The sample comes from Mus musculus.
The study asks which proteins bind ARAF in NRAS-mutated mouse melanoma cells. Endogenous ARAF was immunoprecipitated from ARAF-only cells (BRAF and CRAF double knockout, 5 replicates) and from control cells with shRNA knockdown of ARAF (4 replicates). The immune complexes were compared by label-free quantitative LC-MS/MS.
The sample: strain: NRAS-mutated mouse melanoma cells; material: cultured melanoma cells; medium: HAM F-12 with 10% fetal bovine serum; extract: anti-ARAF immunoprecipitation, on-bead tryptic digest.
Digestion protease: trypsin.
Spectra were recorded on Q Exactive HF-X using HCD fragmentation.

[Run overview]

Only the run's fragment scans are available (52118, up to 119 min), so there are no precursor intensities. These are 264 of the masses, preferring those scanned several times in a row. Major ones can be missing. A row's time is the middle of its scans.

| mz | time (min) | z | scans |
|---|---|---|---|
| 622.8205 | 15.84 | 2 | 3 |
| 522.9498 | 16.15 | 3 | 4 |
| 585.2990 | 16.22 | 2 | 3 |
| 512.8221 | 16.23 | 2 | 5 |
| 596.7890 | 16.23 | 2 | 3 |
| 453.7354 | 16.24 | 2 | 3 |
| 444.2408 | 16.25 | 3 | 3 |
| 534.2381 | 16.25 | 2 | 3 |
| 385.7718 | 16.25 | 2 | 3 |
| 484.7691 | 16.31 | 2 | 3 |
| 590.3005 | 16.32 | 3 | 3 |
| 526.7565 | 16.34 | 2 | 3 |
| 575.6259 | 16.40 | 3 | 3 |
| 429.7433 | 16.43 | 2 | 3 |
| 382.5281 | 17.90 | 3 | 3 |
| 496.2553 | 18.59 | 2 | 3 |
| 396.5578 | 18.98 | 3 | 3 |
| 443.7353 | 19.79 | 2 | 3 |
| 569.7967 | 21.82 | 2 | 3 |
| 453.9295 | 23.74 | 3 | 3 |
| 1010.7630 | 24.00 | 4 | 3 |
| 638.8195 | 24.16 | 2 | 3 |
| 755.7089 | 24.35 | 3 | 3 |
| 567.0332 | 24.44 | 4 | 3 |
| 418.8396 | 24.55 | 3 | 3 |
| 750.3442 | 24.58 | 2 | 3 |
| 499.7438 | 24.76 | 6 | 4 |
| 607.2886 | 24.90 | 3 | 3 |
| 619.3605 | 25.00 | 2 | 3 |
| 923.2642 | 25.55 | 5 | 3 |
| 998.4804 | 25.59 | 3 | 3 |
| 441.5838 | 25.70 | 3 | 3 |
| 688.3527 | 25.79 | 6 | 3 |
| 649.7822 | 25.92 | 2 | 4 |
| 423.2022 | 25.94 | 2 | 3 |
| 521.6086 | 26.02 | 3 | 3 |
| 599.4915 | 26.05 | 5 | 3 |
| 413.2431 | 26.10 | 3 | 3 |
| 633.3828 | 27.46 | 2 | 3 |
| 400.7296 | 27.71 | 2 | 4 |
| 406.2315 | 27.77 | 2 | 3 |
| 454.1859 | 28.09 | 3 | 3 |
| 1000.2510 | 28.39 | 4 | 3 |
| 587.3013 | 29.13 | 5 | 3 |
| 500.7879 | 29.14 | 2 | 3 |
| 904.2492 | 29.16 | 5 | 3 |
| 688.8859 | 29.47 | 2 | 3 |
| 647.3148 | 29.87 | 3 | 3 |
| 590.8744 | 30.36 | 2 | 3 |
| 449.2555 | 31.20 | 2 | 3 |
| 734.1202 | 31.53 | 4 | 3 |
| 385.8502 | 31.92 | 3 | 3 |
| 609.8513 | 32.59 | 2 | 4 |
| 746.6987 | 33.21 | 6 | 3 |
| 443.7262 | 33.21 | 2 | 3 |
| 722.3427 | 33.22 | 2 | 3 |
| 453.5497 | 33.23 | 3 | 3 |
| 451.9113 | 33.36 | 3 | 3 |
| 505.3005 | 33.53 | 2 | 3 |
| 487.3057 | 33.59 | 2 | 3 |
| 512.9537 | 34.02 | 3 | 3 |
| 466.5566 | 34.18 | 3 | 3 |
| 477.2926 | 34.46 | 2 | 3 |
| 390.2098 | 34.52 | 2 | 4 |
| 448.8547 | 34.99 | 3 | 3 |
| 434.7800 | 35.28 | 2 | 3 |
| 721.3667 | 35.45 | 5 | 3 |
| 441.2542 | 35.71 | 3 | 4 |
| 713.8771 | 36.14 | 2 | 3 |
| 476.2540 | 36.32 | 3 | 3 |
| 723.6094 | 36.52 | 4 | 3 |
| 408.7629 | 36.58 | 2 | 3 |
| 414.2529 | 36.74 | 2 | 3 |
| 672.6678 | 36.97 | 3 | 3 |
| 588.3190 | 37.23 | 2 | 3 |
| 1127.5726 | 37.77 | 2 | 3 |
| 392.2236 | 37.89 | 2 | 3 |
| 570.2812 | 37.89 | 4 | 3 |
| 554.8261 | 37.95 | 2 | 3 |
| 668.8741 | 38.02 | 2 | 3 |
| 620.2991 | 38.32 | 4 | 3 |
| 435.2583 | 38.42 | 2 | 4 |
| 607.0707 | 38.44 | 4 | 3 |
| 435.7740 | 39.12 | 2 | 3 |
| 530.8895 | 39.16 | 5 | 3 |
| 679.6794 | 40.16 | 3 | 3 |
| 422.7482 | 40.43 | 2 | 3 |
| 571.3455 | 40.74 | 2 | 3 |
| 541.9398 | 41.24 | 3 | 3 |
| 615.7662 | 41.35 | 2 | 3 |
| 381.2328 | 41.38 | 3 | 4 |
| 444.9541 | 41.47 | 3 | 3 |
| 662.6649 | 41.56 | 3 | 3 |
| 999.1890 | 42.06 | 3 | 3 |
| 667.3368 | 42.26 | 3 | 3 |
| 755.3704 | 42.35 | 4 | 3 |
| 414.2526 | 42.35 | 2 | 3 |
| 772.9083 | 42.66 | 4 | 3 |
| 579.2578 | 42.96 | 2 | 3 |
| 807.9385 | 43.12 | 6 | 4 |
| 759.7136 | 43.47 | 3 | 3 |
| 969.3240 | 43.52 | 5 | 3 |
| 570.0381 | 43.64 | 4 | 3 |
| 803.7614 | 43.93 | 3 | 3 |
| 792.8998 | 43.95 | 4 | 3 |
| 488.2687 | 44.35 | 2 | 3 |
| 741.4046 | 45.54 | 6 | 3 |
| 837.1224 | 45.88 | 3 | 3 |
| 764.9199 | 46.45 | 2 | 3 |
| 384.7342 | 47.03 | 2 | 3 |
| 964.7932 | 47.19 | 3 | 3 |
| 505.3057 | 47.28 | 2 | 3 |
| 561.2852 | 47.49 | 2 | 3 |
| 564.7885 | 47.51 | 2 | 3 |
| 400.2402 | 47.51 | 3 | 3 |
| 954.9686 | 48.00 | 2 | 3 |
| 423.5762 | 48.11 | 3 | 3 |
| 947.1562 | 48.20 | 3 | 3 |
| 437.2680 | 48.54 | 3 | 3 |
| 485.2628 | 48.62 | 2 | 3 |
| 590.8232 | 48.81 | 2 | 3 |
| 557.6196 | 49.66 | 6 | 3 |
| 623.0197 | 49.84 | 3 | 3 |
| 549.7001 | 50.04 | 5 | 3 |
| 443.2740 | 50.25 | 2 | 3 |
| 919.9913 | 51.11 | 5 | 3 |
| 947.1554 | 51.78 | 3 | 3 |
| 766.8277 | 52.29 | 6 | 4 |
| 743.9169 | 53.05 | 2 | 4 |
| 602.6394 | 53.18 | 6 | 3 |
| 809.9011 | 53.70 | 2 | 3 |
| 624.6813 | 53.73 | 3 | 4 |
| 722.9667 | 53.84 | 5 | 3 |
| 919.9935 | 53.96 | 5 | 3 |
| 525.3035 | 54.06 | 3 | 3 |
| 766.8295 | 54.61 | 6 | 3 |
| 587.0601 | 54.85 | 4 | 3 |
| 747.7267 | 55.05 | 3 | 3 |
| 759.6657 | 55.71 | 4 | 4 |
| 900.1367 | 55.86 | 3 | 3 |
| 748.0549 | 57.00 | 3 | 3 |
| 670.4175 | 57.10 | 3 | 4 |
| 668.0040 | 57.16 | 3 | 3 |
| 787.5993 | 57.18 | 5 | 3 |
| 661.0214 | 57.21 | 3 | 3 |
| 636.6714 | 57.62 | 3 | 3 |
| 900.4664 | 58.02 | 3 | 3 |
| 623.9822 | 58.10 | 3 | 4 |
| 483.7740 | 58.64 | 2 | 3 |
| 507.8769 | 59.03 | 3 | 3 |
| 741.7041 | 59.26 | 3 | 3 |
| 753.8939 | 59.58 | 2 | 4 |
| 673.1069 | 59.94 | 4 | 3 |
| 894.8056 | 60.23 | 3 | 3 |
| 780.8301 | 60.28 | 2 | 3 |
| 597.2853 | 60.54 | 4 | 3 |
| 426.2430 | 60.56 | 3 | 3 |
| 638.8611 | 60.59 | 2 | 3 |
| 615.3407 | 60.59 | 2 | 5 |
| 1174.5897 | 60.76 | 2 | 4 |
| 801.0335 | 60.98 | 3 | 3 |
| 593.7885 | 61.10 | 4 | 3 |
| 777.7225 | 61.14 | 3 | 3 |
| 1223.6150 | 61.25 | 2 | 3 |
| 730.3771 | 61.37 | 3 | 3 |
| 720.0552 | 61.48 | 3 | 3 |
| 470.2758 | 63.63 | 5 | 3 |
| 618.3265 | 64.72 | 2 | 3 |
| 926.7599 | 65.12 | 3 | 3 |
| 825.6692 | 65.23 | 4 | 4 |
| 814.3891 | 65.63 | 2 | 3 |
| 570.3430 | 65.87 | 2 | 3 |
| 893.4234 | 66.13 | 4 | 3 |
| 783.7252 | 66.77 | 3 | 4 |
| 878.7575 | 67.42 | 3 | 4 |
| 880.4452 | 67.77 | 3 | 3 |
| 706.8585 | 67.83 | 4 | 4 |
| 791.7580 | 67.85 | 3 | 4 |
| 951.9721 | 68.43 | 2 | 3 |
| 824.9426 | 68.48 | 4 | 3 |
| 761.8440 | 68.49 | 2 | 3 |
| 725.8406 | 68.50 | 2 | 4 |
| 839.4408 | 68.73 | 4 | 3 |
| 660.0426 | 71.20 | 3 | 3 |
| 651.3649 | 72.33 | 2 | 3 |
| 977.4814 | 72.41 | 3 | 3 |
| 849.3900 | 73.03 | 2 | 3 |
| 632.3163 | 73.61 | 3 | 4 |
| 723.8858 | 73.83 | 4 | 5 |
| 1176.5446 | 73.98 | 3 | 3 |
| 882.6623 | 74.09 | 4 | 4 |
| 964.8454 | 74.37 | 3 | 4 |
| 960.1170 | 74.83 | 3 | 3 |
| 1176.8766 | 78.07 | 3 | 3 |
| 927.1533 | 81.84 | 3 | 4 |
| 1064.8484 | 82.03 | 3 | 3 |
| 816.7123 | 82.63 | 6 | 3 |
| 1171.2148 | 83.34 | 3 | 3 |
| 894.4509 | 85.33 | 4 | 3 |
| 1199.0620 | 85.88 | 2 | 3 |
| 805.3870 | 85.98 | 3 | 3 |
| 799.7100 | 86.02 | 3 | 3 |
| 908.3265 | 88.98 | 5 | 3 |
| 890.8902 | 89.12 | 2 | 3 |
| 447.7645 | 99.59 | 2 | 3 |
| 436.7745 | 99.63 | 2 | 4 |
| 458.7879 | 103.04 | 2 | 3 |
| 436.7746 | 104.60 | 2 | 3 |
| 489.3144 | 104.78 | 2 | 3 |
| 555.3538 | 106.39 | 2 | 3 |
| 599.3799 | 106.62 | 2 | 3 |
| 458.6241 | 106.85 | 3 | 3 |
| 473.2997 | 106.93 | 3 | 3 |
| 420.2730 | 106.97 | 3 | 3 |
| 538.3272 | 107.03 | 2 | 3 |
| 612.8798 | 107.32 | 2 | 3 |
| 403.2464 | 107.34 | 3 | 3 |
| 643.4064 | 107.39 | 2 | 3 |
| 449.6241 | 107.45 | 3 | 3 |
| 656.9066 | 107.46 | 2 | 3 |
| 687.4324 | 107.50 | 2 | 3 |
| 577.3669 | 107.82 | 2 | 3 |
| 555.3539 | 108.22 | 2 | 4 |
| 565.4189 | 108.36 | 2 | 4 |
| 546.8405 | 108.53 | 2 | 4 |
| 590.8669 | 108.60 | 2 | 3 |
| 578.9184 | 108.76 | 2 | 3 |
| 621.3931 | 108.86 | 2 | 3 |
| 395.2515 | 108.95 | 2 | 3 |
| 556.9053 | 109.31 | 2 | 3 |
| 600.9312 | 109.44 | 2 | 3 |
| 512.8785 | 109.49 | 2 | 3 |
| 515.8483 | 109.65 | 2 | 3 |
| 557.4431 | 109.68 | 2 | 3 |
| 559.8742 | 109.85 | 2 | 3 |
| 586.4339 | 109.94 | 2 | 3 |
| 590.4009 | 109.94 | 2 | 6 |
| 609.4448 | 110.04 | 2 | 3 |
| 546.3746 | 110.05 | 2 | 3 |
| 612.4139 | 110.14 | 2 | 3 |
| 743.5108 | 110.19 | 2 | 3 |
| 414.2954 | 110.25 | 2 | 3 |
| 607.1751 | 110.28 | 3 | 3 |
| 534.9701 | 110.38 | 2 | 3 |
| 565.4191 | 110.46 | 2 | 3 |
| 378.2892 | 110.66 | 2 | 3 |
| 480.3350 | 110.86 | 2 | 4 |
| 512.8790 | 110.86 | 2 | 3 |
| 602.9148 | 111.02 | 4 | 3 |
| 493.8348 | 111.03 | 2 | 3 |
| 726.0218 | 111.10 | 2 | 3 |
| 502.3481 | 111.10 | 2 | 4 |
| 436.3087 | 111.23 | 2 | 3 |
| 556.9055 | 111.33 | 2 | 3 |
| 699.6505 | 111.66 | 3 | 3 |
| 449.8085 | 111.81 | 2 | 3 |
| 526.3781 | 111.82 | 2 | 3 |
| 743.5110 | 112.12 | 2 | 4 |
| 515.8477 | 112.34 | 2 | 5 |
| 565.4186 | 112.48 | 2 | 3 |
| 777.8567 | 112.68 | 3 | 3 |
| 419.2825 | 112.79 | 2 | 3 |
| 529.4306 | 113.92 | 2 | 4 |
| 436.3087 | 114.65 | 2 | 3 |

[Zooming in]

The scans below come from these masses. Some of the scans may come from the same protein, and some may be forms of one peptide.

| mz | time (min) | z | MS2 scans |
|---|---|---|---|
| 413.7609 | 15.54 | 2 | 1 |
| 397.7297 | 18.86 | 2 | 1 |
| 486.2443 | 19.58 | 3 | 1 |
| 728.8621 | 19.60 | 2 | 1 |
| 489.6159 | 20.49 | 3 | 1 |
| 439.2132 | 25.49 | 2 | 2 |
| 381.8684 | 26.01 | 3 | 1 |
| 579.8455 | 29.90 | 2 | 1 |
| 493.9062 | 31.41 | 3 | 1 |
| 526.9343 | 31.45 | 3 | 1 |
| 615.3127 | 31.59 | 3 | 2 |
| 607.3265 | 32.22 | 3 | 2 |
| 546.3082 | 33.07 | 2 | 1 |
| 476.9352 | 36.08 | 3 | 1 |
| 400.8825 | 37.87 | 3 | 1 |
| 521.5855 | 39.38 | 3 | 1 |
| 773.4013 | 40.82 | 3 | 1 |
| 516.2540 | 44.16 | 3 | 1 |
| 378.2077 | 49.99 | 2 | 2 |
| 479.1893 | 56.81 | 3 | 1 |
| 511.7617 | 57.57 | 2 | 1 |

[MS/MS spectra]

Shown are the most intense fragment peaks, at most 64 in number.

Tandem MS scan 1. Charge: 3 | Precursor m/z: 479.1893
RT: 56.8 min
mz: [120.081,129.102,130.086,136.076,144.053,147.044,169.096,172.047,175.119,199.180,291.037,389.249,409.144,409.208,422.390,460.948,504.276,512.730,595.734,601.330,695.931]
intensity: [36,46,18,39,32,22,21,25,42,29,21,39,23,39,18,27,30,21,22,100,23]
What each peak is: -
Leading candidate: no peptide assigned

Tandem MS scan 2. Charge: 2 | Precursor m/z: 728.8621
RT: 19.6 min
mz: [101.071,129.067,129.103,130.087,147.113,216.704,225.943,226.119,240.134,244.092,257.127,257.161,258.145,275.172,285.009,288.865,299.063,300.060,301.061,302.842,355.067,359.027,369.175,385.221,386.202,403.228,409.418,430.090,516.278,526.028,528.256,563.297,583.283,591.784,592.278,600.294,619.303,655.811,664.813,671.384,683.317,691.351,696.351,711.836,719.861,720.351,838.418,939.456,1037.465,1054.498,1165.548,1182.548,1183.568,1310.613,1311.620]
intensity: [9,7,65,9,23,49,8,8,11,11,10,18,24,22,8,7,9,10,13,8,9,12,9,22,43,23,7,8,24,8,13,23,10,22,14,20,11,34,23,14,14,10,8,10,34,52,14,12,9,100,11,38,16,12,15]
What each peak is:
| m/z | ion |
|---|---|
| 101.07 | Q immonium |
| 129.10 | y1-H2O |
| 130.09 | y1-NH3 |
| 147.11 | y1 |
| 244.09 | internal DQ |
| 257.16 | y2-H2O |
| 258.15 | y2-NH3 |
| 275.17 | y2 |
| 385.22 | y3-H2O |
| 386.20 | y3-NH3 |
| 403.23 | y3 |
| 563.30 | b4 |
| 583.28 | y9++ |
| 591.78 | b9++ |
| 619.30 | y5 |
| 655.81 | b10++ |
| 664.81 | y10++ |
| 691.35 | b5 |
| 719.86 | precursor-H2O++ |
| 720.35 | precursor-NH3++ |
| 838.42 | b6 |
| 939.46 | b7 |
| 1037.47 | b8-NH3 |
| 1054.50 | b8 |
| 1165.55 | y9 |
| 1182.55 | b9 |
| 1310.61 | b10 |
| 1311.62 | b10 M+1 |
Leading candidate: KYRDQFTDQQK 0.99

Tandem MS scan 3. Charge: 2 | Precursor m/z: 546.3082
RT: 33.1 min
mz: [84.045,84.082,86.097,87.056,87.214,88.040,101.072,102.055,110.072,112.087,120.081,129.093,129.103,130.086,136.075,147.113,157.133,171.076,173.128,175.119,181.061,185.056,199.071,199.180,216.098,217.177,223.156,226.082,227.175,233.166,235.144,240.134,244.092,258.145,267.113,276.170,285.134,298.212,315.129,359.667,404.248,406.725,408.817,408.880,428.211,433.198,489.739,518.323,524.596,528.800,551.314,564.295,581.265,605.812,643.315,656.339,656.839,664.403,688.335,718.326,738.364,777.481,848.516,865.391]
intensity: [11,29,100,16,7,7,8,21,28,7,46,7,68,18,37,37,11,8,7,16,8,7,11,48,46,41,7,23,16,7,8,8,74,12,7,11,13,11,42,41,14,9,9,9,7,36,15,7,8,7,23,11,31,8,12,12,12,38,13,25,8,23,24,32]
What each peak is:
| m/z | ion |
|---|---|
| 84.05 | E-H2O immonium |
| 84.08 | K-NH3 immonium |
| 86.10 | L/I immonium |
| 87.06 | a1 |
| 102.06 | E immonium |
| 120.08 | F immonium |
| 129.10 | y1-H2O |
| 130.09 | y1-NH3 |
| 147.11 | y1 |
| 199.18 | internal II-CO |
| 216.10 | a2 |
| 226.08 | b2-H2O |
| 227.18 | internal II |
| 244.09 | b2 |
| 258.15 | y2-H2O |
| 276.17 | internal FK |
| 298.21 | internal AII |
| 315.13 | b3 |
| 404.25 | y3 |
| 428.21 | b4 |
| 551.31 | y4 |
| 664.40 | y5 |
| 777.48 | y6 |
| 848.52 | y7 |
Leading candidate: NEAIIFKEK 0.99

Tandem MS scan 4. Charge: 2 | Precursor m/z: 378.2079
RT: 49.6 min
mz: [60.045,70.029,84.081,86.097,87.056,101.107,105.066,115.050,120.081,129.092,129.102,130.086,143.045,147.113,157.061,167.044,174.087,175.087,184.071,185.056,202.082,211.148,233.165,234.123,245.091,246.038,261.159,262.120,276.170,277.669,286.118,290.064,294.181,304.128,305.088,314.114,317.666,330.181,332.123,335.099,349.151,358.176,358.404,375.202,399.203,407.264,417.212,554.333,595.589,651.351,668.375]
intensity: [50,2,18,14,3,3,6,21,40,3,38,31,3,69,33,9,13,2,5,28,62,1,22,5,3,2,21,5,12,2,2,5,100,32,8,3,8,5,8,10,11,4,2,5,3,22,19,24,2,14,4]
What each peak is:
| m/z | ion |
|---|---|
| 60.05 | a1 |
| 84.08 | K-NH3 immonium |
| 86.10 | L/I immonium |
| 87.06 | internal GG-CO |
| 101.11 | K immonium |
| 115.05 | internal GG |
| 120.08 | F immonium |
| 129.10 | y1-H2O |
| 130.09 | y1-NH3 |
| 147.11 | y1 |
| 174.09 | a3 |
| 184.07 | b3-H2O |
| 202.08 | b3 |
| 233.17 | internal FI-CO |
| 261.16 | internal FI |
| 262.12 | internal GGF |
| 276.17 | y2-H2O |
| 277.67 | y4++ |
| 294.18 | y2 |
| 349.15 | b4 |
| 375.20 | internal GGFI |
| 407.26 | y3 |
| 554.33 | y4 |
| 651.35 | y6-NH3 |
| 668.38 | y6 |
Leading candidate: SGGFIFK 0.45; alternatively SGFGIFK 0.30
The peaks leave doubt about the order of one residue pair.

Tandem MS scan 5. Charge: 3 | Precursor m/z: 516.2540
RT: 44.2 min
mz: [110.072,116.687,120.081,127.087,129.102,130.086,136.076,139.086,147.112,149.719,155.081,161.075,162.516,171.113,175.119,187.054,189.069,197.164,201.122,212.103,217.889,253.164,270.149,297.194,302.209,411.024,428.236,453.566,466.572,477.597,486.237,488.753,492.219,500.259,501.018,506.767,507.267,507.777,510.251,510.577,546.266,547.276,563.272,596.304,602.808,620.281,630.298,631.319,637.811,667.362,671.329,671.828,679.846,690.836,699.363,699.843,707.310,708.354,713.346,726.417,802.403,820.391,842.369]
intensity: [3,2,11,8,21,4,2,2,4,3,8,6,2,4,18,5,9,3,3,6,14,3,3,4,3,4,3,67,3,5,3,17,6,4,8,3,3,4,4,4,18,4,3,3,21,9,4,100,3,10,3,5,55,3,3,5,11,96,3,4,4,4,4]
What each peak is:
| m/z | ion |
|---|---|
| 127.09 | internal GP-CO |
| 155.08 | internal GP |
| 161.08 | a2 |
| 171.11 | internal GI |
| 175.12 | y1 |
| 189.07 | b2 |
| 201.12 | internal IS |
| 212.10 | internal GPG |
| 453.57 | y13+++ |
| 488.75 | y9++ |
| 492.22 | y4 |
| 510.25 | precursor-H2O+++ |
| 510.58 | precursor-NH3+++ |
| 546.27 | y10++ |
| 602.81 | y11++ |
| 620.28 | y6 |
| 631.32 | y12++ |
| 671.33 | y13-NH3++ |
| 671.83 | y13-NH3++ M+1 |
| 679.85 | y13++ |
| 699.84 | y14-NH3++ |
| 707.31 | y7 |
| 708.35 | y14++ |
| 820.39 | y8 |
Leading candidate: MGPGIDRISGAGMER 0.99

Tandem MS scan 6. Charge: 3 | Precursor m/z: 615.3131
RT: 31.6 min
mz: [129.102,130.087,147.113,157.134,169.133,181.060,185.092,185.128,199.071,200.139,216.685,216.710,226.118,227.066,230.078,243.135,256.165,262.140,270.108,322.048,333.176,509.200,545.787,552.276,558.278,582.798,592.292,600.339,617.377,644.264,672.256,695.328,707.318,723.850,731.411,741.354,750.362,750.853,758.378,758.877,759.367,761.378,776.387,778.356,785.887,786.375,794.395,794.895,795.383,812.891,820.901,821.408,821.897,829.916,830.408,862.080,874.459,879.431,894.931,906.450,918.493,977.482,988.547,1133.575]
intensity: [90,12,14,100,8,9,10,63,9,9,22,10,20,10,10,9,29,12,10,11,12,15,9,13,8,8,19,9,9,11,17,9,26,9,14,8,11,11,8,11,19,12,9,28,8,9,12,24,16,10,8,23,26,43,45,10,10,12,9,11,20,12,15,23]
What each peak is:
| m/z | ion |
|---|---|
| 129.10 | y1-H2O |
| 130.09 | y1-NH3 |
| 147.11 | y1 |
| 157.13 | a2 |
| 185.13 | b2 |
| 200.14 | y3-NH3++ |
| 256.17 | b3 |
| 600.34 | y5-NH3 |
| 617.38 | y5 |
| 695.33 | y11++ |
| 723.85 | y12++ |
| 731.41 | y6 |
| 750.36 | y13-H2O++ |
| 750.85 | y13-NH3++ |
| 759.37 | y13++ |
| 785.89 | y14-H2O++ |
| 786.38 | y14-NH3++ |
| 794.90 | y14++ |
| 821.41 | y15-H2O++ |
| 821.90 | y15-NH3++ |
| 830.41 | y15++ |
| 988.55 | y8 |
Leading candidate: ALAAAGYDVEKNNSRIK and an aluminium ion in place of three protons (+23.958 Da), position not fixed by the fragments 0.90

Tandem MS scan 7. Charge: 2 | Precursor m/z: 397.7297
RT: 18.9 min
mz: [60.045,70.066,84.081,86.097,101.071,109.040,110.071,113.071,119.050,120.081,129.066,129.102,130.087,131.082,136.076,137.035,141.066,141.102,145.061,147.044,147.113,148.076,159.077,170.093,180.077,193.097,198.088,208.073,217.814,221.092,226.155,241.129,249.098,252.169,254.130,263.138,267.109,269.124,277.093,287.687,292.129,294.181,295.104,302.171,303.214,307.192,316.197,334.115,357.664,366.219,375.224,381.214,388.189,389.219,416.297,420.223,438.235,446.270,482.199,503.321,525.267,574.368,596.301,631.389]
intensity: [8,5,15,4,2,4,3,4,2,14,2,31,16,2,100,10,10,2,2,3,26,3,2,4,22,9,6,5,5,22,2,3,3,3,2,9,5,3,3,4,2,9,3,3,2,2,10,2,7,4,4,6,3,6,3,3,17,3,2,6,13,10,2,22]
What each peak is:
| m/z | ion |
|---|---|
| 60.05 | S immonium |
| 84.08 | K-NH3 immonium |
| 86.10 | L/I immonium |
| 101.07 | internal GA-CO |
| 129.07 | internal GA |
| 129.10 | y1-H2O |
| 130.09 | y1-NH3 |
| 131.08 | internal AS-CO |
| 136.08 | Y immonium |
| 141.07 | internal AS-H2O |
| 147.11 | y1 |
| 159.08 | internal AS |
| 193.10 | a2 |
| 221.09 | b2 |
| 252.17 | y4++ |
| 287.69 | y5++ |
| 292.13 | b3 |
| 303.21 | y2 |
| 307.19 | y6-H2O++ |
| 316.20 | y6++ |
| 389.22 | precursor-NH3++ |
| 416.30 | y3 |
| 574.37 | y5 |
| 631.39 | y6 |
Leading candidate: YGASLRK 0.99

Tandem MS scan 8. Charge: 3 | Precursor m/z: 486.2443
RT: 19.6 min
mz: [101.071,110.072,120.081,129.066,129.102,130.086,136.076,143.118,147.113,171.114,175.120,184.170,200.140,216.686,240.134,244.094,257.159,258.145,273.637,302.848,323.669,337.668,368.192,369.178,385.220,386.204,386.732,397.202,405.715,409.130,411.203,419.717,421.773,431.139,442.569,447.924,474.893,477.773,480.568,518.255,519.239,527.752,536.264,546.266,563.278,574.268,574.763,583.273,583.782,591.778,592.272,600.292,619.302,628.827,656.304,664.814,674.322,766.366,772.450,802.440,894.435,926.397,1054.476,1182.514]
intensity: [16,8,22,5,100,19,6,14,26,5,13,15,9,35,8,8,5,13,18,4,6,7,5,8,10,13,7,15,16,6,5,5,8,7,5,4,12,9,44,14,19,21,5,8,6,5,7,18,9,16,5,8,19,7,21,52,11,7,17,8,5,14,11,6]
The same neutral mass as scan 2, in a different charge state and at about the same time. Recurring here: scan 2's b8, b9++, y1, y5, y9++ and y10++.
What each peak is:
| m/z | ion |
|---|---|
| 101.07 | Q immonium |
| 120.08 | F immonium |
| 129.10 | y1-H2O |
| 130.09 | y1-NH3 |
| 136.08 | Y immonium |
| 147.11 | y1 |
| 244.09 | internal DQ |
| 257.16 | y2-H2O |
| 258.15 | y2-NH3 |
| 273.64 | b4-NH3++ |
| 337.67 | b5-NH3++ |
| 385.22 | y3-H2O |
| 386.20 | y3-NH3 |
| 411.20 | b6-NH3++ |
| 419.72 | b6++ |
| 480.57 | precursor-NH3+++ |
| 518.26 | y4 |
| 519.24 | b8-NH3++ |
| 527.75 | b8++ |
| 546.27 | b4-NH3 |
| 574.27 | y9-H2O++ |
| 574.76 | y9-NH3++ |
| 583.27 | y9++ |
| 591.78 | b9++ |
| 619.30 | y5 |
| 656.30 | y10-NH3++ |
| 664.81 | y10++ |
| 674.32 | b5-NH3 |
| 766.37 | y6 |
| 894.44 | y7 |
| 1054.48 | b8 |
Leading candidate: KYRDQFTDQQK 0.99

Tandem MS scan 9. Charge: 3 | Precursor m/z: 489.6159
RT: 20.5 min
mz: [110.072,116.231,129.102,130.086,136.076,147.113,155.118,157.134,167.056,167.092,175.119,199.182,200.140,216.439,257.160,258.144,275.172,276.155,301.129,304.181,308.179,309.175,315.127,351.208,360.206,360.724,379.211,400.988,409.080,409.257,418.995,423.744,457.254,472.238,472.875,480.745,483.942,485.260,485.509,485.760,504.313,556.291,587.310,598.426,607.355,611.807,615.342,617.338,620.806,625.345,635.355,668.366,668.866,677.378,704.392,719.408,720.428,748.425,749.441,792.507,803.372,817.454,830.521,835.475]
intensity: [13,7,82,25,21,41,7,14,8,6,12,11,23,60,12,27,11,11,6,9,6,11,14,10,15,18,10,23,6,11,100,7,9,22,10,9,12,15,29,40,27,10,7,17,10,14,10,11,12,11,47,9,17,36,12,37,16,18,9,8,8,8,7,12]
What each peak is:
| m/z | ion |
|---|---|
| 129.10 | y1-H2O |
| 130.09 | y1-NH3 |
| 136.08 | Y immonium |
| 147.11 | y1 |
| 257.16 | y2-H2O |
| 258.14 | y2-NH3 |
| 275.17 | y2 |
| 308.18 | y5-NH3++ |
| 309.18 | b5-H2O++ |
| 360.21 | y6++ |
| 483.94 | precursor-NH3+++ |
| 504.31 | y4 |
| 607.36 | a5 |
| 615.34 | y5-NH3 |
| 617.34 | b5-H2O |
| 635.36 | b5 |
| 668.37 | y11-H2O++ |
| 668.87 | y11-NH3++ |
| 677.38 | y11++ |
| 719.41 | y6 |
| 748.43 | b6 |
| 817.45 | b7-H2O |
| 835.48 | b7 |
Leading candidate: LYRTTLSQTKQK 0.99

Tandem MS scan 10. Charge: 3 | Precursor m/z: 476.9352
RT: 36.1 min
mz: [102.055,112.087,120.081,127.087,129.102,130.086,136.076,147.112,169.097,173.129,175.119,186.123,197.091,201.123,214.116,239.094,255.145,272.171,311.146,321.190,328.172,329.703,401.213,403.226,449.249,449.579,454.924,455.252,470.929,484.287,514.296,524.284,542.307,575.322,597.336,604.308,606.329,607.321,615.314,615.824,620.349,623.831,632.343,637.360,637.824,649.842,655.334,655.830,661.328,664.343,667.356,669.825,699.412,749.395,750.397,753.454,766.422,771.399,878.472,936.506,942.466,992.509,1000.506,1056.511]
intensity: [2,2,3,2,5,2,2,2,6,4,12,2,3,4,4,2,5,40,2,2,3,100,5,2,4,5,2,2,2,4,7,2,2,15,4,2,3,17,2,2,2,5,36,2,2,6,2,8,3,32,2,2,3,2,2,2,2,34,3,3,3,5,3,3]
What each peak is:
| m/z | ion |
|---|---|
| 102.06 | E immonium |
| 112.09 | R-NH3 immonium |
| 173.13 | a2 |
| 175.12 | y1 |
| 201.12 | b2 |
| 321.19 | y5-NH3++ |
| 329.70 | y5++ |
| 403.23 | y3 |
| 470.93 | precursor-H2O+++ |
| 484.29 | internal IDVR |
| 542.31 | y4-NH3 |
| 606.33 | y10-NH3++ |
| 649.84 | y11-NH3++ |
| 771.40 | b7 |
Leading candidate: LSGREIDVRIDR 0.40; alternatively ISGREIDVRLDR 0.40
The I/L forms fit the peaks equally well.
Likely co-fragmented peptide: VNGRPLEM(+15.99)IEPR/3 at m/z 476.25, with b2 214.12, y2 272.17, y3 401.21, y4 514.30, b7 766.42, y8 1000.51

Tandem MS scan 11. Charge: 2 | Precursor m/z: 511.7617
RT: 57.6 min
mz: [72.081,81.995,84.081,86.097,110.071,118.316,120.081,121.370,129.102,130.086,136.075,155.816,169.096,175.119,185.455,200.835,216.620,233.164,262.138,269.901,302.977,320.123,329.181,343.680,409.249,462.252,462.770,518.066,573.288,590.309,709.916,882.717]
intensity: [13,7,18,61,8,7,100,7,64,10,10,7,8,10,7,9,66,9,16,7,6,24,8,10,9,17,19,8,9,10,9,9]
What each peak is: -
Leading candidate: no confident match

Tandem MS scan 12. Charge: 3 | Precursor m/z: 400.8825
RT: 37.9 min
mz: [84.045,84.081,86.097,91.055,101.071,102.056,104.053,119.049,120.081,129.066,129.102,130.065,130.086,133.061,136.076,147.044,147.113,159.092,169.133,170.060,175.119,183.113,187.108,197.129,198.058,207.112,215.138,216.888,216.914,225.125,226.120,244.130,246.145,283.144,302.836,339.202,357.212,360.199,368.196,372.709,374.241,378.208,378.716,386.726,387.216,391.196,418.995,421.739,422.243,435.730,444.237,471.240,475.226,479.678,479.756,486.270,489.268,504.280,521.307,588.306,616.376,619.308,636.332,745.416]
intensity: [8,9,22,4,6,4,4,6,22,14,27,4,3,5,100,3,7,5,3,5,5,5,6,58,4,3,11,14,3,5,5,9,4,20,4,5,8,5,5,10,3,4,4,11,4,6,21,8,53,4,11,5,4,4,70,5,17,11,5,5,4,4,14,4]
What each peak is:
| m/z | ion |
|---|---|
| 84.05 | E-H2O immonium |
| 86.10 | L/I immonium |
| 102.06 | a1 |
| 215.14 | a2 |
| 225.13 | b2-H2O |
| 360.20 | y3 |
| 372.71 | y6++ |
| 422.24 | y7++ |
| 471.24 | y8-NH3++ |
| 475.23 | y4 |
| 479.76 | y8++ |
| 588.31 | y5 |
Leading candidate: EIDVRIDRNA 0.50; alternatively EIDVRLDRNA 0.50
The I/L forms fit the peaks equally well.

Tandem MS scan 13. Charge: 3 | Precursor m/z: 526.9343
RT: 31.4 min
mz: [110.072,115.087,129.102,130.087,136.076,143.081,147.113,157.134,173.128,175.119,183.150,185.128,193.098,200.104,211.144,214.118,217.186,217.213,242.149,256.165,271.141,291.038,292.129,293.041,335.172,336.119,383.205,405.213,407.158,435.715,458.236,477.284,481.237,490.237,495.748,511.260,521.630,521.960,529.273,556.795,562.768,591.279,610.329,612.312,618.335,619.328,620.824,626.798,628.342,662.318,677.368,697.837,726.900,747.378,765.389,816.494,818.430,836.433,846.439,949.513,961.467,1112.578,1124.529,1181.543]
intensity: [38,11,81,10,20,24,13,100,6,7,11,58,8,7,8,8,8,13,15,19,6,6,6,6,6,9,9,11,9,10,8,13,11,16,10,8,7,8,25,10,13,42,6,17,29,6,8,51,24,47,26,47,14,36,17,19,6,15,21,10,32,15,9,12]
Relative to scan 6, this peptide measures about 265.14 Da lighter. Shared peaks include scan 6's b2 and b3. Shifted by that mass, divided by the ion's charge: that scan's y11++ to 562.77 (y9++ here), y12++ to 591.28 (y10++ here), y13++ to 626.80 (y11++ here), y14++ to 662.32 (y12++ here), y15++ to 697.84 (y13++ here).
What each peak is:
| m/z | ion |
|---|---|
| 115.09 | internal AA-CO |
| 136.08 | Y immonium |
| 143.08 | internal AA |
| 157.13 | a2 |
| 175.12 | y1 |
| 185.13 | b2 |
| 200.10 | internal AAG |
| 214.12 | internal AAA |
| 256.17 | b3 |
| 271.14 | internal AAAG |
| 292.13 | internal AGY |
| 336.12 | internal GYD |
| 407.16 | internal AGYD |
| 481.24 | y8++ |
| 490.24 | y4 |
| 562.77 | y9++ |
| 591.28 | y10++ |
| 626.80 | y11++ |
| 662.32 | y12++ |
| 697.84 | y13++ |
| 747.38 | y6 |
| 846.44 | y7 |
| 961.47 | b10 |
| 1124.53 | y9 |
| 1181.54 | y10 |
Leading candidate: ALAAAGYDVEKNNSR 0.99
Likely co-fragmented peptide: KVIQYLAHVASSHK/3 at m/z 527.64, with y1 147.11, y4 458.24, y5 529.27, y6 628.34, b7 816.49, y8 836.43, y10 1112.58

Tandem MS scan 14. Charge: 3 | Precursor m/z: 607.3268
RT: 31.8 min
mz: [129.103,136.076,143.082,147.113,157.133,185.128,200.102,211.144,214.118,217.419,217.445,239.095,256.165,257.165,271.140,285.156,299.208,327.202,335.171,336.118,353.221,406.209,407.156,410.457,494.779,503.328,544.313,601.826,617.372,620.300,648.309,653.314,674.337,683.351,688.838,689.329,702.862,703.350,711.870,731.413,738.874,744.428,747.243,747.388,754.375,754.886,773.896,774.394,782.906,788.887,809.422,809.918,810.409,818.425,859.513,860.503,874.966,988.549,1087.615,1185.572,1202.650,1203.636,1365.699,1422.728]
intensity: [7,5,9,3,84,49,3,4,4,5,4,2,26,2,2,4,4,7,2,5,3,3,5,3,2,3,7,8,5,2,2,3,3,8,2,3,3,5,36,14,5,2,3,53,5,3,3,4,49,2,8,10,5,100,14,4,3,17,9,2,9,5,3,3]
Against scan 6, this peptide measures about 23.96 Da lighter. Recurring here: scan 6's b2, b3, y1, y5, y6 and y8. Shifted by that mass, divided by the ion's charge: that scan's y11++ to 683.35, y12++ to 711.87, y13++ to 747.39, y14++ to 782.91, y15++ to 818.43.
What each peak is:
| m/z | ion |
|---|---|
| 129.10 | y1-H2O |
| 136.08 | Y immonium |
| 143.08 | internal AA |
| 147.11 | y1 |
| 157.13 | a2 |
| 185.13 | b2 |
| 200.10 | internal AAG |
| 214.12 | internal AAA |
| 256.17 | b3 |
| 271.14 | internal AAAG |
| 299.21 | a4 |
| 327.20 | b4 |
| 336.12 | internal GYD |
| 407.16 | internal AGYD |
| 494.78 | y8++ |
| 503.33 | y4 |
| 544.31 | y9++ |
| 601.83 | y10++ |
| 617.37 | y5 |
| 683.35 | y11++ |
| 702.86 | y12-H2O++ |
| 703.35 | y12-NH3++ |
| 711.87 | y12++ |
| 731.41 | y6 |
| 738.87 | y13-NH3++ |
| 747.39 | y13++ |
| 773.90 | y14-H2O++ |
| 774.39 | y14-NH3++ |
| 782.91 | y14++ |
| 809.42 | y15-H2O++ |
| 809.92 | y15-NH3++ |
| 818.43 | y15++ |
| 859.51 | y7 |
| 874.97 | y16++ |
| 988.55 | y8 |
| 1087.62 | y9 |
| 1202.65 | y10 |
| 1365.70 | y11 |
| 1422.73 | y12 |
Leading candidate: ALAAAGYDVEKNNSRIK 0.99

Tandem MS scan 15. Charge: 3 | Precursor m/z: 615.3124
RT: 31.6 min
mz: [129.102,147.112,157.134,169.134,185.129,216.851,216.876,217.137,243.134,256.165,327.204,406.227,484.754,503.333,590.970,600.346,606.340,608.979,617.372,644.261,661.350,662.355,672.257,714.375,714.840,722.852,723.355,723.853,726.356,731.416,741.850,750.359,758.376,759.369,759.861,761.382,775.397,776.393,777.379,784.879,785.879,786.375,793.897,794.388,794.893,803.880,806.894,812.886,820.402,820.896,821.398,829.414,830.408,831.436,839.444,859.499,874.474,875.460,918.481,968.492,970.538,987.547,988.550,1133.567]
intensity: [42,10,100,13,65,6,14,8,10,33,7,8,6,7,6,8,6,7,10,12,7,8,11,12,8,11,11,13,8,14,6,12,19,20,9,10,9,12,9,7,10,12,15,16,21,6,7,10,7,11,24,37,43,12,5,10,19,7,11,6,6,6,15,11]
The same precursor as scan 6 and at about the same time. Shared peaks include that scan's y1, y5, y6, y8, y12++, y13++, y14++ and y15++.
What each peak is:
| m/z | ion |
|---|---|
| 129.10 | y1-H2O |
| 147.11 | y1 |
| 157.13 | a2 |
| 185.13 | b2 |
| 256.17 | b3 |
| 327.20 | b4 |
| 503.33 | y4 |
| 600.35 | y5-NH3 |
| 617.37 | y5 |
| 714.38 | y6-NH3 |
| 714.84 | y12-H2O++ |
| 723.85 | y12++ |
| 731.42 | y6 |
| 750.36 | y13-H2O++ |
| 759.37 | y13++ |
| 785.88 | y14-H2O++ |
| 786.38 | y14-NH3++ |
| 794.89 | y14++ |
| 821.40 | y15-H2O++ |
| 830.41 | y15++ |
| 859.50 | y7 |
| 970.54 | y8-H2O |
| 988.55 | y8 |
Leading candidate: ALAAAGYDVEKNNSRIK with an aluminium ion in place of three protons (+23.958 Da); the site is not settled 0.90

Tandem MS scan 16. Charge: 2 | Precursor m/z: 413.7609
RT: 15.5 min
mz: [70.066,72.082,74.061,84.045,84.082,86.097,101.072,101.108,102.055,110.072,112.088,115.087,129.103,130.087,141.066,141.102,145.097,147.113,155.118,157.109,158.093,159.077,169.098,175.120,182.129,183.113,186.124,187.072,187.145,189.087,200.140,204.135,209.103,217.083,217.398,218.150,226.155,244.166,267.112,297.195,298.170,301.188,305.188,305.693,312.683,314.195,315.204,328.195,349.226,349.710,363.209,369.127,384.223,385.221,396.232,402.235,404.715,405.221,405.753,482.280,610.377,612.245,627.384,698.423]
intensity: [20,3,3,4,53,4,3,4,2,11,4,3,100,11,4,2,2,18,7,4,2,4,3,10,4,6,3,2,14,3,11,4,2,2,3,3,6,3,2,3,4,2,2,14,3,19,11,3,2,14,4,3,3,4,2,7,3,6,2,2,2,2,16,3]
What each peak is:
| m/z | ion |
|---|---|
| 70.07 | P immonium |
| 84.08 | K-NH3 immonium |
| 101.11 | a1 |
| 129.10 | y1-H2O |
| 130.09 | y1-NH3 |
| 147.11 | y1 |
| 182.13 | b2-H2O |
| 183.11 | b2-NH3 |
| 200.14 | b2 |
| 218.15 | y2 |
| 297.20 | b3 |
| 305.19 | b6++ |
| 314.20 | y6++ |
| 315.20 | y3 |
| 349.71 | y7++ |
| 384.22 | y4-H2O |
| 402.24 | y4 |
| 627.38 | y6 |
| 698.42 | y7 |
Leading candidate: KAPKSPAK 0.99

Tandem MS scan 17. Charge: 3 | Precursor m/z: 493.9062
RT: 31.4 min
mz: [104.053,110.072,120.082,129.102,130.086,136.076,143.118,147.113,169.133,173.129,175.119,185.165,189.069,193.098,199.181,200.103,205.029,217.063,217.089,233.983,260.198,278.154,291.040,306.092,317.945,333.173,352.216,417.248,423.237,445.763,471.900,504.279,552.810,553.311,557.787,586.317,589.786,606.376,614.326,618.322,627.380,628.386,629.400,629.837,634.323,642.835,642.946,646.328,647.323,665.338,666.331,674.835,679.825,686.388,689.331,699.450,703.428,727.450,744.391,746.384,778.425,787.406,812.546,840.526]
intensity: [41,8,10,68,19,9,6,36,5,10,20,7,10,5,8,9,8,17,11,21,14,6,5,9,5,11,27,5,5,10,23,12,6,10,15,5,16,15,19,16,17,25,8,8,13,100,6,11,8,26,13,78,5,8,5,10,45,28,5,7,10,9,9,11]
What each peak is:
| m/z | ion |
|---|---|
| 104.05 | M immonium |
| 175.12 | y1 |
| 189.07 | b2 |
| 417.25 | y3 |
| 504.28 | y4 |
| 557.79 | y10-CH4SO++ |
| 589.79 | y10++ |
| 614.33 | y11-CH4SO++ |
| 618.32 | y5 |
| 642.84 | y12-CH4SO++ |
| 646.33 | y11++ |
| 666.33 | y12-NH3++ |
| 674.84 | y12++ |
| 746.38 | y7 |
Leading candidate: MGLERM(+15.99)GANSLER 0.99
Likely co-fragmented peptide: KGHAVGDIPGVRFK/3 at m/z 494.28, with y1 147.11, y5 606.38, b7 665.34, y6 703.43, b8 778.43

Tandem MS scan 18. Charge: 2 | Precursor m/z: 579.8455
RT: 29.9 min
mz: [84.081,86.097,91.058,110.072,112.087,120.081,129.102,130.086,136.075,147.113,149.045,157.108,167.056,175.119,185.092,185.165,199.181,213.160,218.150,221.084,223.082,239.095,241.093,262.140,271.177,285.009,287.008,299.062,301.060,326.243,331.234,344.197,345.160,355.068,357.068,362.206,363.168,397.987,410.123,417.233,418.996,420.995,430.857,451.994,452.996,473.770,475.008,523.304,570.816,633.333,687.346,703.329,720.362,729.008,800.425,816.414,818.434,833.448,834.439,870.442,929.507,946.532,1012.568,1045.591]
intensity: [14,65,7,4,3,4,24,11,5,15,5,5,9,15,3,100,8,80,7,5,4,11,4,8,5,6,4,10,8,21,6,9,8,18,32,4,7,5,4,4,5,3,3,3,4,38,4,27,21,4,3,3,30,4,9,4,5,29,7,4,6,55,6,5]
What each peak is:
| m/z | ion |
|---|---|
| 84.08 | K-NH3 immonium |
| 86.10 | L/I immonium |
| 112.09 | R-NH3 immonium |
| 129.10 | y1-H2O |
| 130.09 | y1-NH3 |
| 147.11 | y1 |
| 185.17 | a2 |
| 213.16 | b2 |
| 262.14 | y2 |
| 326.24 | b3 |
| 473.77 | y8++ |
| 523.30 | y9++ |
| 633.33 | y5 |
| 720.36 | y6 |
| 816.41 | y7-NH3 |
| 833.45 | y7 |
| 929.51 | y8-NH3 |
| 946.53 | y8 |
| 1045.59 | y9 |
Leading candidate: IVLISRSQDK 0.99

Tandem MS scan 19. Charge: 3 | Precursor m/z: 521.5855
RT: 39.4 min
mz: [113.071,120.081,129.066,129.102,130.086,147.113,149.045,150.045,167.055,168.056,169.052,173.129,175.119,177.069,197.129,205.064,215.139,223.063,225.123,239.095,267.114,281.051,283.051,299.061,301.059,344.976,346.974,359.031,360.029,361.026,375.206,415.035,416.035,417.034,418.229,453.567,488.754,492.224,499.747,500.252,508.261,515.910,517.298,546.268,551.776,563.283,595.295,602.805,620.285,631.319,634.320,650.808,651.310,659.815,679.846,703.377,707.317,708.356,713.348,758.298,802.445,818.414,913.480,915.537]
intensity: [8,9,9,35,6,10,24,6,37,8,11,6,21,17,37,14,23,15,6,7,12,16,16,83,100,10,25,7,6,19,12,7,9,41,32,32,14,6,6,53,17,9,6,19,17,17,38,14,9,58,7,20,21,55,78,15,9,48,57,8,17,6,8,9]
Compared with scan 5, the neutral mass is about 15.99 Da heavier. Recurring here: that scan's y7, y9++, y10++, y11++, y12++, y13++, y13+++ and y14++. Moved by the same mass: that scan's b2 to 205.06.
What each peak is:
| m/z | ion |
|---|---|
| 175.12 | y1 |
| 177.07 | a2 |
| 205.06 | b2 |
| 453.57 | y13+++ |
| 488.75 | y9++ |
| 492.22 | y4 |
| 500.25 | precursor-CH4SO+++ |
| 515.91 | precursor-NH3+++ |
| 546.27 | y10++ |
| 602.81 | y11++ |
| 620.29 | y6 |
| 631.32 | y12++ |
| 679.85 | y13++ |
| 707.32 | y7 |
| 708.36 | y14++ |
Leading candidate: M(+15.99)GPGIDRISGAGMER 0.99
Likely co-fragmented peptide: KLVWVPSSK/2 at m/z 522.32, with y1 147.11, y4 418.23, y5 517.30, y6 703.38, y7 802.45, y8 915.54

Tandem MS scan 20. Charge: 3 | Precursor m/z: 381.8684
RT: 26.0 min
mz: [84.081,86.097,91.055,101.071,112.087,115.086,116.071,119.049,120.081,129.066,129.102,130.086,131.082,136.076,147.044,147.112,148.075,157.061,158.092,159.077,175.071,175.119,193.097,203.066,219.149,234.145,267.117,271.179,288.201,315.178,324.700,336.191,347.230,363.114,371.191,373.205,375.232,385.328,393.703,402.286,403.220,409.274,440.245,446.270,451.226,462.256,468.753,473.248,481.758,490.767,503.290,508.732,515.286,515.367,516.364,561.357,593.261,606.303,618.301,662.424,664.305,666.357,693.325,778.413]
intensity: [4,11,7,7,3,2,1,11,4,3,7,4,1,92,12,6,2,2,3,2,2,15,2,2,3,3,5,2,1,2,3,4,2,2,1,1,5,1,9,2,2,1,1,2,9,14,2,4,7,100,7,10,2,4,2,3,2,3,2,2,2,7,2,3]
What each peak is:
| m/z | ion |
|---|---|
| 86.10 | L/I immonium |
| 101.07 | internal GA-CO |
| 112.09 | R-NH3 immonium |
| 129.07 | internal GA |
| 131.08 | internal GT-CO |
| 136.08 | Y immonium |
| 158.09 | y1-NH3 |
| 159.08 | internal GT |
| 175.12 | y1 |
| 193.10 | a2 |
| 271.18 | y2-NH3 |
| 288.20 | y2 |
| 315.18 | internal GTR |
| 375.23 | y3 |
| 403.22 | y7-NH3++ |
| 446.27 | y4 |
| 462.26 | y8++ |
| 481.76 | y9-H2O++ |
| 490.77 | y9++ |
| 503.29 | y5 |
| 666.36 | y6 |
Leading candidate: YGTRYGASLR 0.99

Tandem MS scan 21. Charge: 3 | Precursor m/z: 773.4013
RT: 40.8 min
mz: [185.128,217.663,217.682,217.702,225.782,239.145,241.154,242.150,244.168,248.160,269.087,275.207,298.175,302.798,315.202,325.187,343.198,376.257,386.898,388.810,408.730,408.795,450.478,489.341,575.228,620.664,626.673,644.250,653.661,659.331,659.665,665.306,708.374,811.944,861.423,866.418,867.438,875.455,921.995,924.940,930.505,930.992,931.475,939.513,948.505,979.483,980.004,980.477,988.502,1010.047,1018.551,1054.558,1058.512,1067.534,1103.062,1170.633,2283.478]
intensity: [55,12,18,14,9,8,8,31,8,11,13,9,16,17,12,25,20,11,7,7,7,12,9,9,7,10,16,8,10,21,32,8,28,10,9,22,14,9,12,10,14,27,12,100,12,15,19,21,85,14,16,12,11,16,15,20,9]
What each peak is:
| m/z | ion |
|---|---|
| 185.13 | b2 |
| 242.15 | b3 |
| 275.21 | y2 |
| 315.20 | a4 |
| 325.19 | b4-H2O |
| 343.20 | b4 |
| 376.26 | y3 |
| 489.34 | y4 |
| 811.94 | y15-H3PO4++ |
| 931.48 | y17-NH3++ |
| 939.51 | y18-H3PO4++ |
| 979.48 | y18-H2O++ |
| 980.00 | y18-NH3++ |
| 988.50 | y18++ |
| 1018.55 | y20-H3PO4++ |
| 1058.51 | y20-H2O++ |
| 1067.53 | y20++ |
| 1103.06 | y21++ |
| 1170.63 | y10 |
Leading candidate: IAGTPGTGGRLS(+79.97)PENNQVLTKK 0.90

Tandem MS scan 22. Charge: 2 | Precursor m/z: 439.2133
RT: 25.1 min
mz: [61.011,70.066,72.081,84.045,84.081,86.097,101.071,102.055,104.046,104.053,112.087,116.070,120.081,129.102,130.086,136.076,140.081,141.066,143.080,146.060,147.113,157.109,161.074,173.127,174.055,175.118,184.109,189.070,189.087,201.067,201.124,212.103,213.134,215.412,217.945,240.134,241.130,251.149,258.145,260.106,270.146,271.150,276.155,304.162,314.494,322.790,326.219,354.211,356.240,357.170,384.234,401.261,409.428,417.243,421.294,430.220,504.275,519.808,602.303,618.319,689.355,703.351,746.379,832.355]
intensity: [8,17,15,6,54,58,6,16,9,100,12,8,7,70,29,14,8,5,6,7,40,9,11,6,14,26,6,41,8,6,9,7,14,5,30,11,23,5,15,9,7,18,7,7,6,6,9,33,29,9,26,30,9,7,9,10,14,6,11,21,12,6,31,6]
Relative to scan 17, the neutral mass is about 602.28 Da lighter. Recurring here: scan 17's b2, y1, y3, y4, y5 and y7.
What each peak is:
| m/z | ion |
|---|---|
| 84.05 | E-H2O immonium |
| 86.10 | L/I immonium |
| 102.06 | E immonium |
| 104.05 | M immonium |
| 112.09 | R-NH3 immonium |
| 157.11 | y1-H2O |
| 161.07 | a2 |
| 175.12 | y1 |
| 189.07 | b2 |
| 260.11 | b3 |
| 304.16 | y2 |
| 417.24 | y3 |
| 504.28 | y4 |
| 618.32 | y5 |
| 689.36 | y6 |
| 746.38 | y7 |
Leading candidate: MGANSLER 0.99

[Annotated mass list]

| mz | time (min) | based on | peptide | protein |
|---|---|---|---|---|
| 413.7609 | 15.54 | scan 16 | KAPKSPAK | H1-4 |
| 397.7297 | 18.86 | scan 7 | YGASLRK | Rpl37a |
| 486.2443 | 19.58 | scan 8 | KYRDQFTDQQK | Myo1b |
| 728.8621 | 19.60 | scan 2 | KYRDQFTDQQK | Myo1b |
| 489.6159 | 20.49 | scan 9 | LYRTTLSQTKQK | Myo1b |
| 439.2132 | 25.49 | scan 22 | MGANSLER | Hnrnpm |
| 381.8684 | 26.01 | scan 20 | YGTRYGASLR | Rpl37a |
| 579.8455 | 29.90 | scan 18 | IVLISRSQDK | Hsd17b12 |
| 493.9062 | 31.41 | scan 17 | MGLERM(+15.99)GANSLER | Hnrnpm |
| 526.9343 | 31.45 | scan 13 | ALAAAGYDVEKNNSR | H1-4 (or a close relative) |
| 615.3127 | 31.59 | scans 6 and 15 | ALAAAGYDVEKNNSRIK with an aluminium ion in place of three protons (+23.958 Da); the site is not settled | H1-4 (or a close relative) |
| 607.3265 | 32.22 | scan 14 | ALAAAGYDVEKNNSRIK | H1-4 (or a close relative) |
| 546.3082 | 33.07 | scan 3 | NEAIIFKEK | Znf638 |
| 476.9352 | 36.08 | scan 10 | LSGREIDVRIDR (I or L uncertain) | Hnrnpm (or a close relative) |
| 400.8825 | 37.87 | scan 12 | EIDVRIDRNA (I or L uncertain) | Hnrnpm (or a close relative) |
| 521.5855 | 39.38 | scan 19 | M(+15.99)GPGIDRISGAGMER | Hnrnpm |
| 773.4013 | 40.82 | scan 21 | IAGTPGTGGRLS(+79.97)PENNQVLTKK | Taf12 |
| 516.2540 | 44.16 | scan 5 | MGPGIDRISGAGMER | Hnrnpm |
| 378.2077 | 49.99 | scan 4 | SGGFIFK (only a guess) | - |
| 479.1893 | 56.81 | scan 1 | not assigned | - |
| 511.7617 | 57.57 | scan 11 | not assigned | - |

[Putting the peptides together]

- Scans 2, 8 and 9: 2 peptides of Unconventional myosin-Ib (Myo1b, P46735). These scans cover residues 896-906 and 1048-1059 of its 1107 residues.
- Scans 5, 10, 12, 17, 19 and 22: 5 peptides of Heterogeneous nuclear ribonucleoprotein M (Hnrnpm, Q9D0E1). These scans cover residues 403-417, 565-577 and 716-729 of its 729 residues. 2 of the peptides could also come from a close relative.
- Scans 6, 13, 14, 15 and 16: 3 peptides of Histone H1.4 (H1-4, P43274). These scans cover residues 65-81 and 183-190 of its 219 residues. 2 of the peptides could also come from a close relative.
- Scans 7 and 20: 2 peptides of Large ribosomal subunit protein eL43 (Rpl37a, P61514). These scans cover residues 14-24 of its 92 residues.